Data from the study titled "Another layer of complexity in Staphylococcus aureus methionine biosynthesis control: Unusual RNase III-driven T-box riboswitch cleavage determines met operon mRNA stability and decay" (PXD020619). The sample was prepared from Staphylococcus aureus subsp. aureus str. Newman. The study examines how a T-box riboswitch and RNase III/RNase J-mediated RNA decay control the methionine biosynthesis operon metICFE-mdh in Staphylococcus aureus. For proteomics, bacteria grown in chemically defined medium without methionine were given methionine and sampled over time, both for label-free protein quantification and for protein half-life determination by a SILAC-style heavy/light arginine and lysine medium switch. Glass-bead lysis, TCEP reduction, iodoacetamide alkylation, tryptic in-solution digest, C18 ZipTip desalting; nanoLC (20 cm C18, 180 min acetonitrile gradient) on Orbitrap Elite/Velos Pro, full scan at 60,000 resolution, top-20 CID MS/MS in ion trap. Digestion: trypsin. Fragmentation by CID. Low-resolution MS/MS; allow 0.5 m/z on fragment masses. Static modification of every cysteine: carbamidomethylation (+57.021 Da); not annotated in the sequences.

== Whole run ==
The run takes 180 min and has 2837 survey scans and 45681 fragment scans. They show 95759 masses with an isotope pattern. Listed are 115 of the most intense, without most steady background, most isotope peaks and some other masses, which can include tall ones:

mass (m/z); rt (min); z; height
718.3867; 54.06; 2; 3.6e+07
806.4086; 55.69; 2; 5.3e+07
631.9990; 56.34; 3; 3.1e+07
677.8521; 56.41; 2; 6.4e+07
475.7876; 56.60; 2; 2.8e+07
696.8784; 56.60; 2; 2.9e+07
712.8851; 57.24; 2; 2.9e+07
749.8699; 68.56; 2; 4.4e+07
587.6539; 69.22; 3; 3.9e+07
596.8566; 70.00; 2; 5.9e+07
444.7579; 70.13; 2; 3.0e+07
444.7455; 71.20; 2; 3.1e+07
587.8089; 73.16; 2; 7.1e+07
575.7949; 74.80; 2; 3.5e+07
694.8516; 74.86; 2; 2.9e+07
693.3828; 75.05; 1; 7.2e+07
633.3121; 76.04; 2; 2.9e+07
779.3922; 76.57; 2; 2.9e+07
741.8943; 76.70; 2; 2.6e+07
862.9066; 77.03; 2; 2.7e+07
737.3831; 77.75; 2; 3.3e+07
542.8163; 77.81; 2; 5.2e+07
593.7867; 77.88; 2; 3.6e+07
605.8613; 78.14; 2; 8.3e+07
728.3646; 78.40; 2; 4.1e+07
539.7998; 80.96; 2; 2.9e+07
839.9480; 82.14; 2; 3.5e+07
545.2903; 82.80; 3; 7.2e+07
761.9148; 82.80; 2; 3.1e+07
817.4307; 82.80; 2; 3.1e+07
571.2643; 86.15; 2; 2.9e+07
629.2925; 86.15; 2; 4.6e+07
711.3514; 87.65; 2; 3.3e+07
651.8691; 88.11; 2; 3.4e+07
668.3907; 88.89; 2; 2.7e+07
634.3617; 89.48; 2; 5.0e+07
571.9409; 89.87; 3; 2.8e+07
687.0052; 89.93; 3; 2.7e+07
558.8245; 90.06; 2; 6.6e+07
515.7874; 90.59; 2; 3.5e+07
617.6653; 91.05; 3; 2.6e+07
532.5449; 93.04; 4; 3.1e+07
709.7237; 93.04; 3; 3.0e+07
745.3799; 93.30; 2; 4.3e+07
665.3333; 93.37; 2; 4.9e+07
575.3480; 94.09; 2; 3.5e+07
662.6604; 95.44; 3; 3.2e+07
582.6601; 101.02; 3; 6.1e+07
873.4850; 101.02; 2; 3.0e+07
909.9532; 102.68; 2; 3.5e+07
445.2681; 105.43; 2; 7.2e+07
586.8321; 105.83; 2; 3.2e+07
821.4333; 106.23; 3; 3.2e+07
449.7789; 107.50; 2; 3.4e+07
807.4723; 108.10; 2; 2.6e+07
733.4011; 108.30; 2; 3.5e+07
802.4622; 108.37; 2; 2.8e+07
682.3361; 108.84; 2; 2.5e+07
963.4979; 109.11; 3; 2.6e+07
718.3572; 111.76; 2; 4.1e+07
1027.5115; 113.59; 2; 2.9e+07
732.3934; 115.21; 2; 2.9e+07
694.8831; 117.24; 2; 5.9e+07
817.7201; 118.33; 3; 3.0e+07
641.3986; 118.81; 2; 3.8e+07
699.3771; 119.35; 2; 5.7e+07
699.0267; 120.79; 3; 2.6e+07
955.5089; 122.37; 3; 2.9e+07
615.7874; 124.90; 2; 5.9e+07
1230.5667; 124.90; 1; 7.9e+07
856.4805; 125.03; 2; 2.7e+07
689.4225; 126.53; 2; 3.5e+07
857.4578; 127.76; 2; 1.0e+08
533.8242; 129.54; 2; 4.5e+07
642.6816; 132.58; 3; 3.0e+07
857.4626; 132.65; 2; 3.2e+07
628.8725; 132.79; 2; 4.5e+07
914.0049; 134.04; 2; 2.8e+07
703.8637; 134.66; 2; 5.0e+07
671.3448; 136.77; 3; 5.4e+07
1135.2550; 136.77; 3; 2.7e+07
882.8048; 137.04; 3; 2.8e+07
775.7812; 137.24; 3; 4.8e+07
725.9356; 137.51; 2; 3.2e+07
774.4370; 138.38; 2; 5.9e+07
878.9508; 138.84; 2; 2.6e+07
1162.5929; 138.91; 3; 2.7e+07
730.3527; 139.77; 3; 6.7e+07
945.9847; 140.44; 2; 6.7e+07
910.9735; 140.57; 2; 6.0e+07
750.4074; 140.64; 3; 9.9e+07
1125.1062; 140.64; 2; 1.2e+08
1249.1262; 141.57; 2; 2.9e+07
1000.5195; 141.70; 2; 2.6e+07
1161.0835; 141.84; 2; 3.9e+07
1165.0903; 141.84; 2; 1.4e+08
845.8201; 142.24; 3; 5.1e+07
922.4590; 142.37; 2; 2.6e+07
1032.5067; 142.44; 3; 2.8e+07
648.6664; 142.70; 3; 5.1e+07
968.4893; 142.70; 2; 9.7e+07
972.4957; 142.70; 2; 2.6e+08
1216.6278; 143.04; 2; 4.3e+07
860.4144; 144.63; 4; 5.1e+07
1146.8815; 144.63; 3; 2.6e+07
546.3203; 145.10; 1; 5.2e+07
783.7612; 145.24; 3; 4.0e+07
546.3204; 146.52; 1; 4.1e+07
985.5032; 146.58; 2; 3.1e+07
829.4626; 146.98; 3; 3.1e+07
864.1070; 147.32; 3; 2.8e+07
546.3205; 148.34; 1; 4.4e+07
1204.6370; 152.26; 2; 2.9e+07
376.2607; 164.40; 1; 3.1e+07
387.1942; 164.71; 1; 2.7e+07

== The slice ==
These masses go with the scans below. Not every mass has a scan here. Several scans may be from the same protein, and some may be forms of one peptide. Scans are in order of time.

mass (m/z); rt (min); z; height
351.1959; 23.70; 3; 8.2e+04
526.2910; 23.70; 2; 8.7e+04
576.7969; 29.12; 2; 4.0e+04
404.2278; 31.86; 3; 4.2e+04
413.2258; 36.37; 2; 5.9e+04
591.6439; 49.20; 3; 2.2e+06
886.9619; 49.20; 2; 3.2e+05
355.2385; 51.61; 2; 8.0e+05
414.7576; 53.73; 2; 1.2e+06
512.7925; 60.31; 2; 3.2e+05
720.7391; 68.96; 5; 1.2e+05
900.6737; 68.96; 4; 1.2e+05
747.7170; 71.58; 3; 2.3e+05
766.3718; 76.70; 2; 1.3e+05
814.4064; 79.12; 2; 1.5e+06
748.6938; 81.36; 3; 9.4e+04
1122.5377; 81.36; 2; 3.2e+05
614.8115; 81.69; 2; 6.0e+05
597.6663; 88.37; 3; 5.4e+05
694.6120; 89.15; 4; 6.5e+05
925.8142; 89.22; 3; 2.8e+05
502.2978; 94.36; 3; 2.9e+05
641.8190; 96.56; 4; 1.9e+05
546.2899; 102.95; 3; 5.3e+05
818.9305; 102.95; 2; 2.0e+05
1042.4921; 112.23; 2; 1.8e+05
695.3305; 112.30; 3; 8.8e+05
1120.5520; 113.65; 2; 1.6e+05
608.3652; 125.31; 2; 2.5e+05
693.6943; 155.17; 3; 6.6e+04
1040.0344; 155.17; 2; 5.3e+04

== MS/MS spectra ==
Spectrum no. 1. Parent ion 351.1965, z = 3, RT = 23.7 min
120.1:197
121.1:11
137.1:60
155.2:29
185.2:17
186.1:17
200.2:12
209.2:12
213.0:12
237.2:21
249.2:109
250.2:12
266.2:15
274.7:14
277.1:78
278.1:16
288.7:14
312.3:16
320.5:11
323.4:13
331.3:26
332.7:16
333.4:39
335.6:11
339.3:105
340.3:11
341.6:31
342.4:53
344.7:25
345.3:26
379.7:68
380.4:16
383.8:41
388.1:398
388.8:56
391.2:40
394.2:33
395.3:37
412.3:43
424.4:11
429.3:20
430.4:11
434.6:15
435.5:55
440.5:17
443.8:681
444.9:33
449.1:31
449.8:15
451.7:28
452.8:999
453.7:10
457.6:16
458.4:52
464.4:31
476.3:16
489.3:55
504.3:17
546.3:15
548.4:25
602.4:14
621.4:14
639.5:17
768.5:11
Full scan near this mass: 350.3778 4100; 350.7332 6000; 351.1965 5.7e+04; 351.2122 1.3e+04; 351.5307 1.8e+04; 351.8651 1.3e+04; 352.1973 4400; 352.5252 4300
Suggested sequence: FENLK(+8.01)QEK(+8.01)
ID confidence: 0.99
Matched peaks:
* 155.2 = y1
* 412.3 = y3
* 548.4 = y4
* 331.3 = y5++
* 388.1 = y6++
* 452.8 = y7++
* 277.1 = b2
* 391.2 = b3
* 394.2 = y3-H2O
* 395.3 = y3-NH3
* 443.8 = y7-H2O++
* 249.2 = a2
* 120.1 = immonium F

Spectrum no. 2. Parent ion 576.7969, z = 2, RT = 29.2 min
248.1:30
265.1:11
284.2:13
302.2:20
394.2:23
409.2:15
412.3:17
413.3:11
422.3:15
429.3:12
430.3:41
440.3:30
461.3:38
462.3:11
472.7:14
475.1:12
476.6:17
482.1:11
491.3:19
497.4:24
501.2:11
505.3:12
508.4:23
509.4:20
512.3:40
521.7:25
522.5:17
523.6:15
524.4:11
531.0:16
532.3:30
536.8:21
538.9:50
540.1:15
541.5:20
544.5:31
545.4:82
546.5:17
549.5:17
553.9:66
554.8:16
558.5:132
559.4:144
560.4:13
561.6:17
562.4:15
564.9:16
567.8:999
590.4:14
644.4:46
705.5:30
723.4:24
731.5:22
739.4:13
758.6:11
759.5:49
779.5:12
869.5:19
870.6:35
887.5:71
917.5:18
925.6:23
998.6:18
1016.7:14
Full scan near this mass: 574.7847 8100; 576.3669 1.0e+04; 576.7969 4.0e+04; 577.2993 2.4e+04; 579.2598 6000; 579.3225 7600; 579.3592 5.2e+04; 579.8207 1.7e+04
Suggested sequence: EK(+8.01)QDVDQFK(+8.01)
ID confidence: 0.99
Matched peaks:
* 430.3 = y3
* 545.4 = y4
* 644.4 = y5
* 759.5 = y6
* 887.5 = y7
* 512.3 = y8++
* 394.2 = b3
* 723.4 = b6
* 870.6 = y7-NH3
* 248.1 = b2-H2O
* 705.5 = b6-H2O
* 567.8 = prec-H2O++
* 546.5 = y4 iso1

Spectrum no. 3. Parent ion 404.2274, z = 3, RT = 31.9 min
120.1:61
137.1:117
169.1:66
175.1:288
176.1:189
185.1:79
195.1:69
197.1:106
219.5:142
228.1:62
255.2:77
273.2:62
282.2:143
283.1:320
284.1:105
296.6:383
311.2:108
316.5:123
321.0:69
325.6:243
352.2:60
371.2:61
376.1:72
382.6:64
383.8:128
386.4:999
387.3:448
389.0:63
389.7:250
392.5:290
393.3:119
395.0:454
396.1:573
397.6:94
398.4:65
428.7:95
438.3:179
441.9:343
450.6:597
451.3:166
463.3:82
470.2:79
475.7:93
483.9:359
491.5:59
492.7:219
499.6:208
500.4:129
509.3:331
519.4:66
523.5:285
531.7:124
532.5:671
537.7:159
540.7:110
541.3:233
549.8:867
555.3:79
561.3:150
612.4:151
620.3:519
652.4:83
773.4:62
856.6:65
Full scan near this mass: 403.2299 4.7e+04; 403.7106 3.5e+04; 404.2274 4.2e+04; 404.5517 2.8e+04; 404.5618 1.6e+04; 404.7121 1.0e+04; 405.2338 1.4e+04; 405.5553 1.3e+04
Suggested sequence: FYK(+8.01)NPDFK(+8.01)K(+8.01)
ID confidence: 0.95
Matched peaks:
* 438.3 = y3
* 325.6 = y5++
* 382.6 = y6++
* 450.6 = y7++
* 532.5 = y8++
* 311.2 = b2
* 561.3 = b4
* 773.4 = b6
* 283.1 = a2

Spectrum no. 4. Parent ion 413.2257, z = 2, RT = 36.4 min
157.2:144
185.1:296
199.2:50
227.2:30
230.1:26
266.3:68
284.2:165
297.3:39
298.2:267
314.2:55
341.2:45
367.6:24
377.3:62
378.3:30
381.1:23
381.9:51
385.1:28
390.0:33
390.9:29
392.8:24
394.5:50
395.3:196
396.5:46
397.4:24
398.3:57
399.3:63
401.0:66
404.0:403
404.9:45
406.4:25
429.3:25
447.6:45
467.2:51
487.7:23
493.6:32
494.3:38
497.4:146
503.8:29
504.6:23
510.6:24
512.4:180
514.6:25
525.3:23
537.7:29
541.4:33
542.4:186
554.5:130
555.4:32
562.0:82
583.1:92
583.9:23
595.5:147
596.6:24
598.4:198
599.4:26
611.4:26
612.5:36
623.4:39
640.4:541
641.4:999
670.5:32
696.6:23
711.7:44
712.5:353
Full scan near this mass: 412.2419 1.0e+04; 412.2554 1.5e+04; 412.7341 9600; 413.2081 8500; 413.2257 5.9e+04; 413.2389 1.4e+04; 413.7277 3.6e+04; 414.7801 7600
Suggested sequence: IAELDEK(+8.01)
ID confidence: 0.99
Matched peaks:
* 284.2 = y2
* 399.3 = y3
* 512.4 = y4
* 641.4 = y5
* 712.5 = y6
* 185.1 = b2
* 314.2 = b3
* 542.4 = b5
* 266.3 = y2-H2O
* 494.3 = y4-H2O
* 623.4 = y5-H2O
* 157.2 = a2
* 404.0 = prec-H2O++

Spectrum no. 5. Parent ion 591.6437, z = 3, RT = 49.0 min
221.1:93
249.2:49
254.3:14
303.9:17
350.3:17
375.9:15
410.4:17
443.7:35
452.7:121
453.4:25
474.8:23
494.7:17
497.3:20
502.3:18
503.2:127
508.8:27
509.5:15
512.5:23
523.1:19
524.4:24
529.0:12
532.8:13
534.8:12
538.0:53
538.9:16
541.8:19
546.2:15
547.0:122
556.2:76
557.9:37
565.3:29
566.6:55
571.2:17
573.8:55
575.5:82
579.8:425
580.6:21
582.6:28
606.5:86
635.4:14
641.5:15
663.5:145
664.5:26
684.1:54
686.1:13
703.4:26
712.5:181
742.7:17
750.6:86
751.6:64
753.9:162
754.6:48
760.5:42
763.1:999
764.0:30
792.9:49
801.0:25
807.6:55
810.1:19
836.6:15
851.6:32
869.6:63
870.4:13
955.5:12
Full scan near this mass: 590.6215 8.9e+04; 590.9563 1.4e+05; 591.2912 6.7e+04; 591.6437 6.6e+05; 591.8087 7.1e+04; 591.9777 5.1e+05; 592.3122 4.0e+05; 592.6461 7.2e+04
Suggested sequence: TFTGPHGGGGPGSGPVGVVK(+8.01)
ID confidence: 0.99
Matched peaks:
* 606.5 = y6
* 663.5 = y7
* 750.6 = y8
* 807.6 = y9
* 452.7 = y10++
* 684.1 = y16++
* 712.5 = y17++
* 763.1 = y18++
* 249.2 = b2
* 869.6 = b10
* 512.5 = b12++
* 760.5 = b18++
* 753.9 = y18-H2O++
* 851.6 = b10-H2O
* 547.0 = b13-H2O++
* 575.5 = b14-H2O++
* 221.1 = a2
* 503.2 = y18-H2O+++ or b12-H2O++
* 664.5 = y7 iso1
* 870.4 = b10 iso1

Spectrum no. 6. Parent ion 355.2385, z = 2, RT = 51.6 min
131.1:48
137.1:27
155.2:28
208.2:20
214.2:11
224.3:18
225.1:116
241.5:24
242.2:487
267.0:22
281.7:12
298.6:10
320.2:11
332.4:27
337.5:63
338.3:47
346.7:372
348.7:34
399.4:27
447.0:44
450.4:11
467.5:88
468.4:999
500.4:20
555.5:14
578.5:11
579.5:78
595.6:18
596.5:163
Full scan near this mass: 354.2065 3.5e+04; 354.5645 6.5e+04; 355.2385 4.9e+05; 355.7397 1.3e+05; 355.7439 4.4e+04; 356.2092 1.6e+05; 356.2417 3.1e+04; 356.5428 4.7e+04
Suggested sequence: ALGILSK(+8.01)
ID confidence: 0.65
Not ruled out: something else, 0.35
Matched peaks:
* 155.2 = y1
* 468.4 = y4
* 137.1 = y1-H2O
* 225.1 = y2-NH3 or b3-NH3
* 242.2 = y2 or b3
* 346.7 = prec-H2O++

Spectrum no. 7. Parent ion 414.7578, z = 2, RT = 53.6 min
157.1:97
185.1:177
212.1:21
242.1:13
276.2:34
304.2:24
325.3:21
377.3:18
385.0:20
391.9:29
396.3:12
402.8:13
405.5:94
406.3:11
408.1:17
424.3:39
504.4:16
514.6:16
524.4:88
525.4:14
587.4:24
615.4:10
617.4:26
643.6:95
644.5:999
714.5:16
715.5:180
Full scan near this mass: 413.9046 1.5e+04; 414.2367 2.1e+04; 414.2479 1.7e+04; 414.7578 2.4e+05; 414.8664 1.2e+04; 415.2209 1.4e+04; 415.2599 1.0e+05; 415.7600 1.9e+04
Suggested sequence: LAVR(+10.01)HGR(+10.01)
ID confidence: 0.75
Not ruled out: something else, 0.25
Matched peaks:
* 644.5 = y5
* 715.5 = y6
* 587.4 = b5
* 157.1 = a2
* 185.1 = y1 or b2
* 405.5 = prec-H2O++

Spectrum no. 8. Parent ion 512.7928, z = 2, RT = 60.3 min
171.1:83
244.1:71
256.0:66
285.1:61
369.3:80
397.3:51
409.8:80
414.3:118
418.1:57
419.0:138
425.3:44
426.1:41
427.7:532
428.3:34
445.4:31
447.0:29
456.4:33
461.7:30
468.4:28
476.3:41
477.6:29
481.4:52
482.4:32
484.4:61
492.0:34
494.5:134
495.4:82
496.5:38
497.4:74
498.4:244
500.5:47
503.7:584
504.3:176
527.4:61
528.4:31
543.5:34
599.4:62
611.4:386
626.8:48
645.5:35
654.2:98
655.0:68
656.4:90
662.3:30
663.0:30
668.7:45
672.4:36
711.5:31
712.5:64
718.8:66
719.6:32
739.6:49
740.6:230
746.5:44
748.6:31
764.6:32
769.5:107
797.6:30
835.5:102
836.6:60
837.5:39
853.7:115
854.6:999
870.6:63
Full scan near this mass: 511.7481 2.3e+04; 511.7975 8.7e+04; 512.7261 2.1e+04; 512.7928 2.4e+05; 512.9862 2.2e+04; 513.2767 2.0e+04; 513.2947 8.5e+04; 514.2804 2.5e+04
Suggested sequence: GINEIEITK(+8.01)
ID confidence: 0.99
Matched peaks:
* 369.3 = y3
* 498.4 = y4
* 611.4 = y5
* 740.6 = y6
* 854.6 = y7
* 427.7 = y7++
* 171.1 = b2
* 285.1 = b3
* 414.3 = b4
* 527.4 = b5
* 656.4 = b6
* 769.5 = b7
* 870.6 = b8
* 481.4 = y4-NH3
* 419.0 = y7-H2O++
* 397.3 = b4-NH3
* 503.7 = prec-H2O++

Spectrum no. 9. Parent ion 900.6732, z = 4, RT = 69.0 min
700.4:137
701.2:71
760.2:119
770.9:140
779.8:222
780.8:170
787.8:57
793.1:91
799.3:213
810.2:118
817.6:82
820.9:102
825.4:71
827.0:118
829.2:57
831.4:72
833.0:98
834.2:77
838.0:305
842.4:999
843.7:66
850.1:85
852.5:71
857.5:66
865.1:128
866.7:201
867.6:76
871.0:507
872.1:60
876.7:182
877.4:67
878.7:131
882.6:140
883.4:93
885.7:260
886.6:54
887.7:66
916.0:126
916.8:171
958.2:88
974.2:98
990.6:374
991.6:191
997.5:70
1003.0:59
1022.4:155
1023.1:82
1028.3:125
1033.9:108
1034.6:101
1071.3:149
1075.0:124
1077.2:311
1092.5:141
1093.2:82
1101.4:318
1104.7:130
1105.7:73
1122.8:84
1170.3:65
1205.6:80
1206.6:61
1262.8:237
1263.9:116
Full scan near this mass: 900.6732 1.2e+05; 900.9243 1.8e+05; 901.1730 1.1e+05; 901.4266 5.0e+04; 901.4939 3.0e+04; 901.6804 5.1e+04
Suggested sequence: AYHENNGEGHR(+10.01)DEVIVPDSAHGTNPASASFAGFK(+8.01)
ID confidence: 0.99
Matched peaks:
* 990.6 = y10
* 1104.7 = y11
* 1205.6 = y12
* 1262.8 = y13
* 885.7 = y18++
* 1077.2 = y31+++
* 810.2 = b14++
* 866.7 = b15++
* 1101.4 = b20++
* 871.0 = b24+++
* 1206.6 = y12 iso1
* 1263.9 = y13 iso1

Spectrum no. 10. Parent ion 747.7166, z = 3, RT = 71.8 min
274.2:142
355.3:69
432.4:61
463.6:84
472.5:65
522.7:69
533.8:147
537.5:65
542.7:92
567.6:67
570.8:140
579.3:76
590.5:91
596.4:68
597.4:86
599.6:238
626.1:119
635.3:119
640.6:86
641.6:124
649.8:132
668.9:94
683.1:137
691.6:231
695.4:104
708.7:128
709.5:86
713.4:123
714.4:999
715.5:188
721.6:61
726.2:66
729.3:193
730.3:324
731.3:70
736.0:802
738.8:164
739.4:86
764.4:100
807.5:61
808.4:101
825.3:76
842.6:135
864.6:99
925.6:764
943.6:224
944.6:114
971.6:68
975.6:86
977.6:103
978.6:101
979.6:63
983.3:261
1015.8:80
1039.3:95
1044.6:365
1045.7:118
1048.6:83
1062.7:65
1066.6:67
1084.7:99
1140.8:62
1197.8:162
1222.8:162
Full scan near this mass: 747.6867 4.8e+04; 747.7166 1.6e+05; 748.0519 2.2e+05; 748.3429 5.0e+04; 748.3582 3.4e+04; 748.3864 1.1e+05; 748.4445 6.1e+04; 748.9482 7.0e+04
Suggested sequence: IYSNK(+8.01)NNELITTQPADFEK(+8.01)
ID confidence: 0.90
Matched peaks:
* 714.4 = y6
* 943.6 = y8
* 472.5 = y8++
* 1044.6 = y9
* 522.7 = y9++
* 579.3 = y10++
* 983.3 = y17++
* 971.6 = b8
* 1084.7 = b9
* 1197.8 = b10
* 599.6 = b10++
* 764.4 = b13++
* 925.6 = y8-H2O
* 596.4 = b5-H2O
* 597.4 = b5-NH3
* 1066.6 = b9-H2O
* 590.5 = b10-H2O++
* 691.6 = b12-H2O++ or y12-H2O++
* 842.6 = y7 or b7
* 715.5 = y6 iso1
* 944.6 = y8 iso1
* 1045.7 = y9 iso1

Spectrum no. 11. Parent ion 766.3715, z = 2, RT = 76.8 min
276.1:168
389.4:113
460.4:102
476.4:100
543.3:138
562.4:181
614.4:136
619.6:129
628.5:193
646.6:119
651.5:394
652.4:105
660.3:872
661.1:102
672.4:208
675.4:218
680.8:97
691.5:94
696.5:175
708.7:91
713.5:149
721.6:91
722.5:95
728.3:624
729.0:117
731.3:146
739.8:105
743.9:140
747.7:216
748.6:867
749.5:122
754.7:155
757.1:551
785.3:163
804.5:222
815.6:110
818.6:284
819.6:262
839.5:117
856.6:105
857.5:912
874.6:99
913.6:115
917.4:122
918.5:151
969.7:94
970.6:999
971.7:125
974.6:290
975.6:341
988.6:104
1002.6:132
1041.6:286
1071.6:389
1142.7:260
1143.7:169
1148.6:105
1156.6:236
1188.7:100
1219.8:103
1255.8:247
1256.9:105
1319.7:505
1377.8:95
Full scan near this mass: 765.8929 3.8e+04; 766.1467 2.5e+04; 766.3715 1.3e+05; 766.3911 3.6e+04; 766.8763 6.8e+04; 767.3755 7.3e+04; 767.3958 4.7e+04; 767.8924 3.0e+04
Suggested sequence: LVYDALENDDTQK(+8.01)
ID confidence: 0.99
Matched peaks:
* 614.4 = y5
* 728.3 = y6
* 857.5 = y7
* 970.6 = y8
* 1041.6 = y9
* 1156.6 = y10
* 1319.7 = y11
* 660.3 = y11++
* 562.4 = b5
* 675.4 = b6
* 804.5 = b7
* 918.5 = b8
* 1148.6 = b10
* 1377.8 = b12
* 651.5 = y11-H2O++
* 757.1 = prec-H2O++
* 971.7 = y8 iso1

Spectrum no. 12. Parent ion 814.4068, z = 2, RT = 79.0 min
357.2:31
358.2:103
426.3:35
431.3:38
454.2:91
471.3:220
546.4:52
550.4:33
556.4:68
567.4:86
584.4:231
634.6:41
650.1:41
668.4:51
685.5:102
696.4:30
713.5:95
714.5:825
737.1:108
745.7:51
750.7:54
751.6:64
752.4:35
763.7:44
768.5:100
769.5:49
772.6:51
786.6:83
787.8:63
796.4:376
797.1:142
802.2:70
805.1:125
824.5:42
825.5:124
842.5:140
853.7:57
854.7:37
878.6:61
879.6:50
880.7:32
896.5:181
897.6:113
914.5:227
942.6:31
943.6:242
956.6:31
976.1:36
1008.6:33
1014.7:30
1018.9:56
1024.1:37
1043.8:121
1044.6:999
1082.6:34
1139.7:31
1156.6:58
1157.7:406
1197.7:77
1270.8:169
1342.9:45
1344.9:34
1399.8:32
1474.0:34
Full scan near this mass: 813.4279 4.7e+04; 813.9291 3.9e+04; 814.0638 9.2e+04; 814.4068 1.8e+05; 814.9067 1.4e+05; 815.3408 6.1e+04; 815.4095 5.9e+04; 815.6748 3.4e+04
Compared with scan 10, the neutral mass is about 613.33 Da lighter. The peaks in common include that scan's y6, y8 and y9. Shifted by that mass: that scan's b8 to 358.2 (b3 here), b9 to 471.3 (b4 here), b10 to 584.4 (b5 here).
Suggested sequence: NNELITTQPADFEK(+8.01)
ID confidence: 0.99
Matched peaks:
* 431.3 = y3
* 546.4 = y4
* 714.5 = y6
* 842.5 = y7
* 943.6 = y8
* 1044.6 = y9
* 1157.7 = y10
* 1270.8 = y11
* 1399.8 = y12
* 358.2 = b3
* 471.3 = b4
* 584.4 = b5
* 685.5 = b6
* 786.6 = b7
* 914.5 = b8
* 1082.6 = b10
* 1197.7 = b11
* 1344.9 = b12
* 696.4 = y6-H2O
* 824.5 = y7-H2O
* 825.5 = y7-NH3
* 1139.7 = y10-H2O
* 454.2 = b4-NH3
* 567.4 = b5-NH3
* 668.4 = b6-NH3
* 768.5 = b7-H2O
* 896.5 = b8-H2O
* 556.4 = a5
* 897.6 = b8-H2O iso1

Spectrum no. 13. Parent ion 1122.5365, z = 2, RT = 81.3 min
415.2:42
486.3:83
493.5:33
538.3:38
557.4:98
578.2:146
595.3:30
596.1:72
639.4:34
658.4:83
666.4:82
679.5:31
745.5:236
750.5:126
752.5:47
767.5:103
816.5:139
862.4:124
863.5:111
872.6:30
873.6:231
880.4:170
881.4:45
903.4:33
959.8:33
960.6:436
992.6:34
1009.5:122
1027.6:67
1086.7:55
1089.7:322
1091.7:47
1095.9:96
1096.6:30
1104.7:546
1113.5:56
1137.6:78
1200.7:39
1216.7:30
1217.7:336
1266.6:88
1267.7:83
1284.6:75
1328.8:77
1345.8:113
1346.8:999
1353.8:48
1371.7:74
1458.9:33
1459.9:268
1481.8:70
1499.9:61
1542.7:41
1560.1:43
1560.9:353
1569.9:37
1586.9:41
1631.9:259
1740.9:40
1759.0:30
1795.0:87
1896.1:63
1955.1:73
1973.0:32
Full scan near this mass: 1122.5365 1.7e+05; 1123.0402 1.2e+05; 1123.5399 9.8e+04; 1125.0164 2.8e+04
Suggested sequence: QGYTYATIEQESGASTATISR(+10.01)
ID confidence: 0.98
Matched peaks:
* 486.3 = y4
* 557.4 = y5
* 658.4 = y6
* 745.5 = y7
* 816.5 = y8
* 873.6 = y9
* 960.6 = y10
* 1089.7 = y11
* 1217.7 = y12
* 1346.8 = y13
* 1459.9 = y14
* 1560.9 = y15
* 1631.9 = y16
* 1795.0 = y17
* 1896.1 = y18
* 1027.6 = b9
* 1284.6 = b11
* 1371.7 = b12
* 1499.9 = b14
* 1586.9 = b15
* 1759.0 = b17
* 1973.0 = b19
* 1200.7 = y12-NH3
* 1328.8 = y13-H2O
* 595.3 = b5-H2O
* 666.4 = b6-H2O
* 767.5 = b7-H2O
* 880.4 = b8-H2O
* 1009.5 = b9-H2O
* 1137.6 = b10-H2O
* 1266.6 = b11-H2O
* 1353.8 = b12-H2O
* 1481.8 = b14-H2O
* 1740.9 = b17-H2O
* 1955.1 = b19-H2O

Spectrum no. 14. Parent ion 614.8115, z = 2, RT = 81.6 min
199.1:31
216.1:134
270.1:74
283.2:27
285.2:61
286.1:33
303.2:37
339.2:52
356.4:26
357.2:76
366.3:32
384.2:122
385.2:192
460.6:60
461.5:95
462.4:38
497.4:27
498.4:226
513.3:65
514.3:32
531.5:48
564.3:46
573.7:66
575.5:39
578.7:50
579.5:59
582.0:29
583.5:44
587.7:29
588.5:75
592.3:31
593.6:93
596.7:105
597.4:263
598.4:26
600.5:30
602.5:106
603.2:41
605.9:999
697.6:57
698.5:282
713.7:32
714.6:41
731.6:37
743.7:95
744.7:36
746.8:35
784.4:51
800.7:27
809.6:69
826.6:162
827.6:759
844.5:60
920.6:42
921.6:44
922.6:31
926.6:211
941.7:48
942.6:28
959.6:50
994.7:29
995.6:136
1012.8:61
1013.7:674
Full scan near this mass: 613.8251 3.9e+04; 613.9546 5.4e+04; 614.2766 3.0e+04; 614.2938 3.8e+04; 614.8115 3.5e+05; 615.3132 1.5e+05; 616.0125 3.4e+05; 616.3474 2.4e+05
Suggested sequence: TNSVESLLDDK(+8.01)
ID confidence: 0.99
Matched peaks:
* 498.4 = y4
* 698.5 = y6
* 827.6 = y7
* 926.6 = y8
* 1013.7 = y9
* 216.1 = b2
* 303.2 = b3
* 531.5 = b5
* 731.6 = b7
* 844.5 = b8
* 959.6 = b9
* 809.6 = y7-H2O
* 995.6 = y9-H2O
* 199.1 = b2-NH3
* 285.2 = b3-H2O
* 384.2 = b4-H2O
* 513.3 = b5-H2O
* 826.6 = b8-H2O
* 385.2 = y3 or b4-NH3
* 605.9 = prec-H2O++

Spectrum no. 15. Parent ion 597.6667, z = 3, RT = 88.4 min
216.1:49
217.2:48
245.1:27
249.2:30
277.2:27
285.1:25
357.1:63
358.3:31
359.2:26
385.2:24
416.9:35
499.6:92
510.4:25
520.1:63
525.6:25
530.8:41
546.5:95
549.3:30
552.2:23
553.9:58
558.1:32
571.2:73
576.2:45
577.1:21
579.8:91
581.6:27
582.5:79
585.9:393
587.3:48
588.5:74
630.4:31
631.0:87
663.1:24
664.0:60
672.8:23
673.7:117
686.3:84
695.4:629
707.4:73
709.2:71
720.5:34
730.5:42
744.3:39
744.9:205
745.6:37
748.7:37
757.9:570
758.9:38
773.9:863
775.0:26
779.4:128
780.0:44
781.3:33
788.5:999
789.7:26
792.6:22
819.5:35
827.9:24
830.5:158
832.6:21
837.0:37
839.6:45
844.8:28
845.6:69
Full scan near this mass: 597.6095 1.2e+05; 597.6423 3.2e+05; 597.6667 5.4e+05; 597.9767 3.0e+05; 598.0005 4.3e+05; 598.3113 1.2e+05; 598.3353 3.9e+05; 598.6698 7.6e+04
Suggested sequence: TNSVESLLDDK(+8.01)FIR(+10.01)K(+8.01)
ID confidence: 0.99
Matched peaks:
* 832.6 = y6
* 631.0 = y10++
* 695.4 = y11++
* 744.9 = y12++
* 788.5 = y13++
* 216.1 = b2
* 546.5 = b14+++
* 686.3 = y11-H2O++
* 779.4 = y13-H2O++

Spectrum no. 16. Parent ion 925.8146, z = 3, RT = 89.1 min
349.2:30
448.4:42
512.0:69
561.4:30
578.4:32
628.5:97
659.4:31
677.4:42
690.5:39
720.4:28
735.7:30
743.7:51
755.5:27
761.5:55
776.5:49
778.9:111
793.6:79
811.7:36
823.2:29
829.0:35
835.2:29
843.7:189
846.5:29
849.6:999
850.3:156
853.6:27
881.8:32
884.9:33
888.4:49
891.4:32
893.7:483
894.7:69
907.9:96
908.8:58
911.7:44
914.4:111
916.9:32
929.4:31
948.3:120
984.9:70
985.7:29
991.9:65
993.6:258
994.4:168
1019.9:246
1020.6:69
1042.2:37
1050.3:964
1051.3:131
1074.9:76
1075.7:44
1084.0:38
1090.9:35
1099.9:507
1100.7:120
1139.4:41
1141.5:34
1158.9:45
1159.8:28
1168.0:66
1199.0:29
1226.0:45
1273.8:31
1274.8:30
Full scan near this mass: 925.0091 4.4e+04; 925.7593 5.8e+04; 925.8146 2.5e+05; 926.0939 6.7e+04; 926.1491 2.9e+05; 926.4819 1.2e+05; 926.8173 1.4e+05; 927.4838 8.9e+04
Suggested sequence: NDPDK(+8.01)VLEAPHTTVIDR(+10.01)LDEATAAR(+10.01)
ID confidence: 0.99
Matched peaks:
* 628.5 = y6
* 776.5 = y14++
* 893.7 = y16++
* 993.6 = y18++
* 1050.3 = y19++
* 1099.9 = y20++
* 778.9 = y21+++
* 1273.8 = y23++
* 849.6 = y23+++
* 578.4 = b5
* 677.4 = b6
* 659.4 = b6-H2O

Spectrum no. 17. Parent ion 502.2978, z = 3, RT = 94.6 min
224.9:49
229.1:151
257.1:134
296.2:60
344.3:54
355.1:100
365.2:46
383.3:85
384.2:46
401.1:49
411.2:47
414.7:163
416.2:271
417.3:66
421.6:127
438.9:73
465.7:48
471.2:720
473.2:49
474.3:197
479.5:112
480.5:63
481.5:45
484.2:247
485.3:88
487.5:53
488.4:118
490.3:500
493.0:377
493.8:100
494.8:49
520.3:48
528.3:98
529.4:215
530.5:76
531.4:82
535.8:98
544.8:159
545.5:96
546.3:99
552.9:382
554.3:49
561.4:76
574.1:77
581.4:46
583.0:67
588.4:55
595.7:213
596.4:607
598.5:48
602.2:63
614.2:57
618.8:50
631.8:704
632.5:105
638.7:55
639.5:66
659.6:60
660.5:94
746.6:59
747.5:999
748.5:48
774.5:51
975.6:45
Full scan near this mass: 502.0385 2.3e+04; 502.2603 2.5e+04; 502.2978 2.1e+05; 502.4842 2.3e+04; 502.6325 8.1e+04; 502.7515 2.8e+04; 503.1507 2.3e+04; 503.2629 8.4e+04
Suggested sequence: ELASYLPK(+8.01)PMVIK(+8.01)
ID confidence: 0.99
Matched peaks:
* 414.7 = y7++
* 471.2 = y8++
* 552.9 = y9++
* 596.4 = y10++
* 631.8 = y11++
* 401.1 = b4
* 774.5 = b7
* 296.2 = b3-H2O
* 383.3 = b4-H2O
* 546.3 = b5-H2O

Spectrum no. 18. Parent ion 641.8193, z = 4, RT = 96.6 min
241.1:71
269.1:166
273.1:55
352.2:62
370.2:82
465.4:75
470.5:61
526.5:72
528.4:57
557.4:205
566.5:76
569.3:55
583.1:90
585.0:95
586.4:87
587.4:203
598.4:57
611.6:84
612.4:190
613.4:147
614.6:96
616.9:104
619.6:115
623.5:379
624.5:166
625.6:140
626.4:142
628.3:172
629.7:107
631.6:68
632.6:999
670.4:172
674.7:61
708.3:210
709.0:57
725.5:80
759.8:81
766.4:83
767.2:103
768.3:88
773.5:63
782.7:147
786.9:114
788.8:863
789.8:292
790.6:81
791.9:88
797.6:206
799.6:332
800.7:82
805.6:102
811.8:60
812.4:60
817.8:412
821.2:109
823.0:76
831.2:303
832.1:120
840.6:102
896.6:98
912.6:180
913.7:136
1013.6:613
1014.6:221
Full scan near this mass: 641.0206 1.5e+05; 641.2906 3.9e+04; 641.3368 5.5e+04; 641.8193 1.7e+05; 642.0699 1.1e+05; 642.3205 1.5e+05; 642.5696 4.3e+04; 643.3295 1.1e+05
Suggested sequence: LSSGK(+8.01)EQFTYFPNFFHQTGQGK(+8.01)
ID confidence: 0.40
Not ruled out: something else, 0.60
Matched peaks:
* 626.4 = y6
* 586.4 = y10++
* 708.3 = y12++
* 840.6 = y14++
* 788.8 = y20+++
* 817.8 = y21+++
* 241.1 = b5++

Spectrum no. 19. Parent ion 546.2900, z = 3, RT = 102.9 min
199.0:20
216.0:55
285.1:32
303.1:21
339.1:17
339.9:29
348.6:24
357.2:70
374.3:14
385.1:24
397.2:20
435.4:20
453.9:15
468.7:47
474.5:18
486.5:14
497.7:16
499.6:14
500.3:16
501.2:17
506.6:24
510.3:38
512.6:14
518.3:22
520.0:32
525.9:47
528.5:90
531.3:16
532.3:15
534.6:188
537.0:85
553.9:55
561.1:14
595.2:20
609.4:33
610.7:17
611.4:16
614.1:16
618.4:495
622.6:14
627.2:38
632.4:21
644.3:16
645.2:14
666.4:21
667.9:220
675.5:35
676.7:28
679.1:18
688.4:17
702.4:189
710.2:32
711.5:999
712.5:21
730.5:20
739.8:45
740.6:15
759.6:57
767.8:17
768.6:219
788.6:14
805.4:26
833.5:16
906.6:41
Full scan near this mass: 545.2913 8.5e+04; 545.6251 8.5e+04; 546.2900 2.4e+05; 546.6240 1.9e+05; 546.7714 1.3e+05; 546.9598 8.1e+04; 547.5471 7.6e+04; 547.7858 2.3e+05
Relative to scan 15, this peptide measures about 154.13 Da lighter. Recurring here: that scan's b2. Moved by the same mass, divided by the ion's charge: scan 15's y10++ to 553.9 (y9++ here), y12++ to 667.9 (y11++ here), y13++ to 711.5 (y12++ here).
Suggested sequence: TNSVESLLDDKFIR
ID confidence: 0.99
Matched peaks:
* 339.9 = y5++
* 906.6 = y7
* 510.3 = y8++
* 553.9 = y9++
* 667.9 = y11++
* 711.5 = y12++
* 768.6 = y13++
* 216.0 = b2
* 675.5 = b12++
* 702.4 = y12-H2O++
* 385.1 = b4-NH3
* 618.4 = b6 or y10++

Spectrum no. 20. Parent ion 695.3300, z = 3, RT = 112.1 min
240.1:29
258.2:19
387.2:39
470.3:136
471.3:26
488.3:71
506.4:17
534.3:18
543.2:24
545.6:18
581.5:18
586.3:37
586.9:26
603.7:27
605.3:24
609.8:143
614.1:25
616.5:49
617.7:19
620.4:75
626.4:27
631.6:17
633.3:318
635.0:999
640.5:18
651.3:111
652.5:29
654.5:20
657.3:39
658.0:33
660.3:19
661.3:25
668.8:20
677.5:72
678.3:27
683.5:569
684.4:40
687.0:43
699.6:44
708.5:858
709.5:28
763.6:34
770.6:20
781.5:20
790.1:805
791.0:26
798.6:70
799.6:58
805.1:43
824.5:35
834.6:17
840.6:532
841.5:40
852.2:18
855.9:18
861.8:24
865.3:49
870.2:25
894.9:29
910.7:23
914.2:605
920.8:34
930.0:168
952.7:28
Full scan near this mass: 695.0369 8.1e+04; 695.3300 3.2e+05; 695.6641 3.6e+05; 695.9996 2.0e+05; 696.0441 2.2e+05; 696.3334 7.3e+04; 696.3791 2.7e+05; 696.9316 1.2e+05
Suggested sequence: EQFTYFPNFFHQTGQGK(+8.01)
ID confidence: 0.99
Matched peaks:
* 586.3 = y10++
* 635.0 = y11++
* 708.5 = y12++
* 790.1 = y13++
* 840.6 = y14++
* 914.2 = y15++
* 609.8 = y15+++
* 240.1 = b2-H2O
* 387.2 = b3-H2O
* 488.3 = b4-H2O
* 651.3 = b5-H2O
* 652.5 = b5-H2O iso1

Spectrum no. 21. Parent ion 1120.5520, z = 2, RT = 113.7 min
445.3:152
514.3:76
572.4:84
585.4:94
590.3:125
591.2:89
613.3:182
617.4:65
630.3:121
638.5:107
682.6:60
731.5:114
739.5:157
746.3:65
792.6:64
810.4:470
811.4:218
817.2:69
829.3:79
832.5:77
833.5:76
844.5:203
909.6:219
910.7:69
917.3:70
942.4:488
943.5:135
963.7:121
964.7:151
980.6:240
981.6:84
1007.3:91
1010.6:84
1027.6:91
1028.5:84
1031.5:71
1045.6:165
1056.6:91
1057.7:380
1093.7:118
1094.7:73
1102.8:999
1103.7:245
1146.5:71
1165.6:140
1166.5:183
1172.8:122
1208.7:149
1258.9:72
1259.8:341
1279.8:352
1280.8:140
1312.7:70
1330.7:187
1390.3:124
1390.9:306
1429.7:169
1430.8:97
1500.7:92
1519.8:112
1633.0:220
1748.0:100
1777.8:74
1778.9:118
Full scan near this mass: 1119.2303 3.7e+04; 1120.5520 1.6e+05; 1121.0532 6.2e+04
Suggested sequence: QVEK(+8.01)DLEMSDNVLNGDLFR(+10.01)
ID confidence: 0.99
Matched peaks:
* 445.3 = y3
* 617.4 = y5
* 731.5 = y6
* 844.5 = y7
* 1057.7 = y9
* 1172.8 = y10
* 1259.8 = y11
* 630.3 = y11++
* 1390.9 = y12
* 1519.8 = y13
* 1633.0 = y14
* 817.2 = y14++
* 1748.0 = y15
* 942.4 = y16++
* 1007.3 = y17++
* 1056.6 = y18++
* 590.3 = b5-H2O
* 832.5 = b7-H2O
* 963.7 = b8-H2O
* 964.7 = b8-NH3
* 1165.6 = b10-H2O
* 1166.5 = b10-NH3
* 1279.8 = b11-H2O
* 1777.8 = b16-H2O
* 1778.9 = b16-NH3
* 1280.8 = b11-H2O iso1

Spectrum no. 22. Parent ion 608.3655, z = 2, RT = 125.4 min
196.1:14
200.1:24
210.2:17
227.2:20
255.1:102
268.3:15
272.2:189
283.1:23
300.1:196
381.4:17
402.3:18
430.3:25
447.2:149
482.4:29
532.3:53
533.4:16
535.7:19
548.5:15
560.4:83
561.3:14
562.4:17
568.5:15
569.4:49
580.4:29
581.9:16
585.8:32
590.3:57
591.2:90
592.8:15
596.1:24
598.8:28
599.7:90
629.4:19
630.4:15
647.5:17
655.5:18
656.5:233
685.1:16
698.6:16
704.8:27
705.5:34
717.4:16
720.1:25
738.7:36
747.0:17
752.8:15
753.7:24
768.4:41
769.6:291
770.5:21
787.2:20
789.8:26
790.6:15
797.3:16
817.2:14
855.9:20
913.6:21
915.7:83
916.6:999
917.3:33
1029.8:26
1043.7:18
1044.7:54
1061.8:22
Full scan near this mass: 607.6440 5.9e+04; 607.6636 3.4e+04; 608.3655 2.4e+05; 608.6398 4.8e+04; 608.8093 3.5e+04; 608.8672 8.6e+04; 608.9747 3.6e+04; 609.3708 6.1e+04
Suggested sequence: WLFISSTLIK(+8.01)
ID confidence: 0.99
Matched peaks:
* 381.4 = y3
* 482.4 = y4
* 569.4 = y5
* 656.5 = y6
* 769.6 = y7
* 916.6 = y8
* 1029.8 = y9
* 300.1 = b2
* 447.2 = b3
* 560.4 = b4
* 1061.8 = b9
* 430.3 = b3-NH3
* 272.2 = a2
* 532.3 = a4
* 599.7 = prec-H2O++
* 561.3 = b4 iso1
* 770.5 = y7 iso1

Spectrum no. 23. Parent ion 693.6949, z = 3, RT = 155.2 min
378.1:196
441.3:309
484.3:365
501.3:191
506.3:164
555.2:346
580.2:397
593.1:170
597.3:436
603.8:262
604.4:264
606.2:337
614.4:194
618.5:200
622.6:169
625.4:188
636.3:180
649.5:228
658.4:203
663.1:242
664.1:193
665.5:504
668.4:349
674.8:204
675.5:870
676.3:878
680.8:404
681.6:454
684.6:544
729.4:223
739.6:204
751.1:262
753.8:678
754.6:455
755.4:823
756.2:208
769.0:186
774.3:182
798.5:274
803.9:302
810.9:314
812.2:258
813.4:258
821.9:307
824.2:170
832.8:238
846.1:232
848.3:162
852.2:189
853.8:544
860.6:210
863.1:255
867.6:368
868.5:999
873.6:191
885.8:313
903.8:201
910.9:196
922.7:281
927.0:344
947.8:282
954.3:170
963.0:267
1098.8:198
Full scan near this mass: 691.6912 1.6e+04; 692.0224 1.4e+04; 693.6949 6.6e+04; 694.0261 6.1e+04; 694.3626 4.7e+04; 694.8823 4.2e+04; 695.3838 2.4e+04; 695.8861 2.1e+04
Suggested sequence: ETLDYFIDTLISIAEEAK(+8.01)
ID confidence: 0.99
Matched peaks:
* 484.3 = y4
* 555.2 = y5
* 668.4 = y6
* 755.4 = y7
* 868.5 = y8
* 729.4 = y13++
* 810.9 = y14++
* 606.2 = b10++
* 663.1 = b11++
* 798.5 = b14++
* 863.1 = b15++
* 963.0 = b17++
* 597.3 = b10-H2O++

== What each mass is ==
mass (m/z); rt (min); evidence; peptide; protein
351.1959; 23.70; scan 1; FENLK(+8.01)QEK(+8.01); gcvPB
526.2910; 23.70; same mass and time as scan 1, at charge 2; FENLK(+8.01)QEK(+8.01); gcvPB
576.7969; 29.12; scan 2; EK(+8.01)QDVDQFK(+8.01); Uncharacterized protein (A0A0H3KFP6)
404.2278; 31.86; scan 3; FYK(+8.01)NPDFK(+8.01)K(+8.01); ltaS
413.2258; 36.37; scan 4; IAELDEK(+8.01); Uncharacterized protein (A0A0H3KFP6)
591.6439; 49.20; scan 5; TFTGPHGGGGPGSGPVGVVK(+8.01); gcvPB
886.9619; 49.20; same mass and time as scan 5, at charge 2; TFTGPHGGGGPGSGPVGVVK(+8.01); gcvPB
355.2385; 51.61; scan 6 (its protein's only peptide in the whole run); ALGILSK(+8.01) (uncertain); Uncharacterized protein (D2J8U6), if the peptide is right (rests on one peptide)
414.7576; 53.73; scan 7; LAVR(+10.01)HGR(+10.01) (uncertain); Uncharacterized protein (A0A0H3K7T8), if the peptide is right
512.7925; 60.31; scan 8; GINEIEITK(+8.01); Uncharacterized protein (A0A0H3K7T8)
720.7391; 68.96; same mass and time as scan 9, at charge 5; AYHENNGEGHR(+10.01)DEVIVPDSAHGTNPASASFAGFK(+8.01); gcvPB
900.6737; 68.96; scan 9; AYHENNGEGHR(+10.01)DEVIVPDSAHGTNPASASFAGFK(+8.01); gcvPB
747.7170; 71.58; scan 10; IYSNK(+8.01)NNELITTQPADFEK(+8.01); ltaS
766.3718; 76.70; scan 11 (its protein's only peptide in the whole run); LVYDALENDDTQK(+8.01); ureF (rests on one peptide)
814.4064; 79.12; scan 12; NNELITTQPADFEK(+8.01); ltaS
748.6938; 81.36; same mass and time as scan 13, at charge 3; QGYTYATIEQESGASTATISR(+10.01); Uncharacterized protein (A0A0H3K9F0)
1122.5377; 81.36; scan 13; QGYTYATIEQESGASTATISR(+10.01); Uncharacterized protein (A0A0H3K9F0)
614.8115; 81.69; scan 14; TNSVESLLDDK(+8.01); gcvPB
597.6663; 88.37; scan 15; TNSVESLLDDK(+8.01)FIR(+10.01)K(+8.01); gcvPB
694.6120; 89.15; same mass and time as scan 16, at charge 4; NDPDK(+8.01)VLEAPHTTVIDR(+10.01)LDEATAAR(+10.01); gcvPB
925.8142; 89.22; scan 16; NDPDK(+8.01)VLEAPHTTVIDR(+10.01)LDEATAAR(+10.01); gcvPB
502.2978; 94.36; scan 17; ELASYLPK(+8.01)PMVIK(+8.01); gcvPB
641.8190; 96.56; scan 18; LSSGK(+8.01)EQFTYFPNFFHQTGQGK(+8.01) (only a guess); ltaS, if the peptide is right
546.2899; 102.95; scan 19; TNSVESLLDDKFIR; gcvPB
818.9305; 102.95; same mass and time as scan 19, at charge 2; TNSVESLLDDKFIR; gcvPB
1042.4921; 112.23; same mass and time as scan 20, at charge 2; EQFTYFPNFFHQTGQGK(+8.01); ltaS
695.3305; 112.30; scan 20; EQFTYFPNFFHQTGQGK(+8.01); ltaS
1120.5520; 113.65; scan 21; QVEK(+8.01)DLEMSDNVLNGDLFR(+10.01); ltaS
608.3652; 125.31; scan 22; WLFISSTLIK(+8.01); Uncharacterized protein (A0A0H3K7T8)
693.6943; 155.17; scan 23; ETLDYFIDTLISIAEEAK(+8.01); gcvPB
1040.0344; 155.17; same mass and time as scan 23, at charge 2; ETLDYFIDTLISIAEEAK(+8.01); gcvPB

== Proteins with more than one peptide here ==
- Scans 1, 5, 9, 14, 15, 16, 17, 19 and 23: 9 peptides of Probable glycine dehydrogenase (decarboxylating) subunit 2 (gcvPB, A6QH79). These scans cover residues 29-43, 153-186, 274-306, 435-477 and 483-490 of its 490 residues.
- Scans 2 and 4: 2 peptides of Uncharacterized protein (NWMN_0958, A0A0H3KFP6). These scans cover residues 51-57 and 200-208 of its 208 residues.
- Scans 3, 10, 12, 20 and 21: 5 peptides of Lipoteichoic acid synthase (ltaS, Q99VQ4). These scans cover residues 283-299, 579-597 and 601-628 of its 646 residues. Scan 18 may belong here too.
- Scans 8 and 22: 2 peptides of Uncharacterized protein (NWMN_1190, A0A0H3K7T8). These scans cover residues 69-77 and 156-165 of its 275 residues. Scan 7 may belong here too.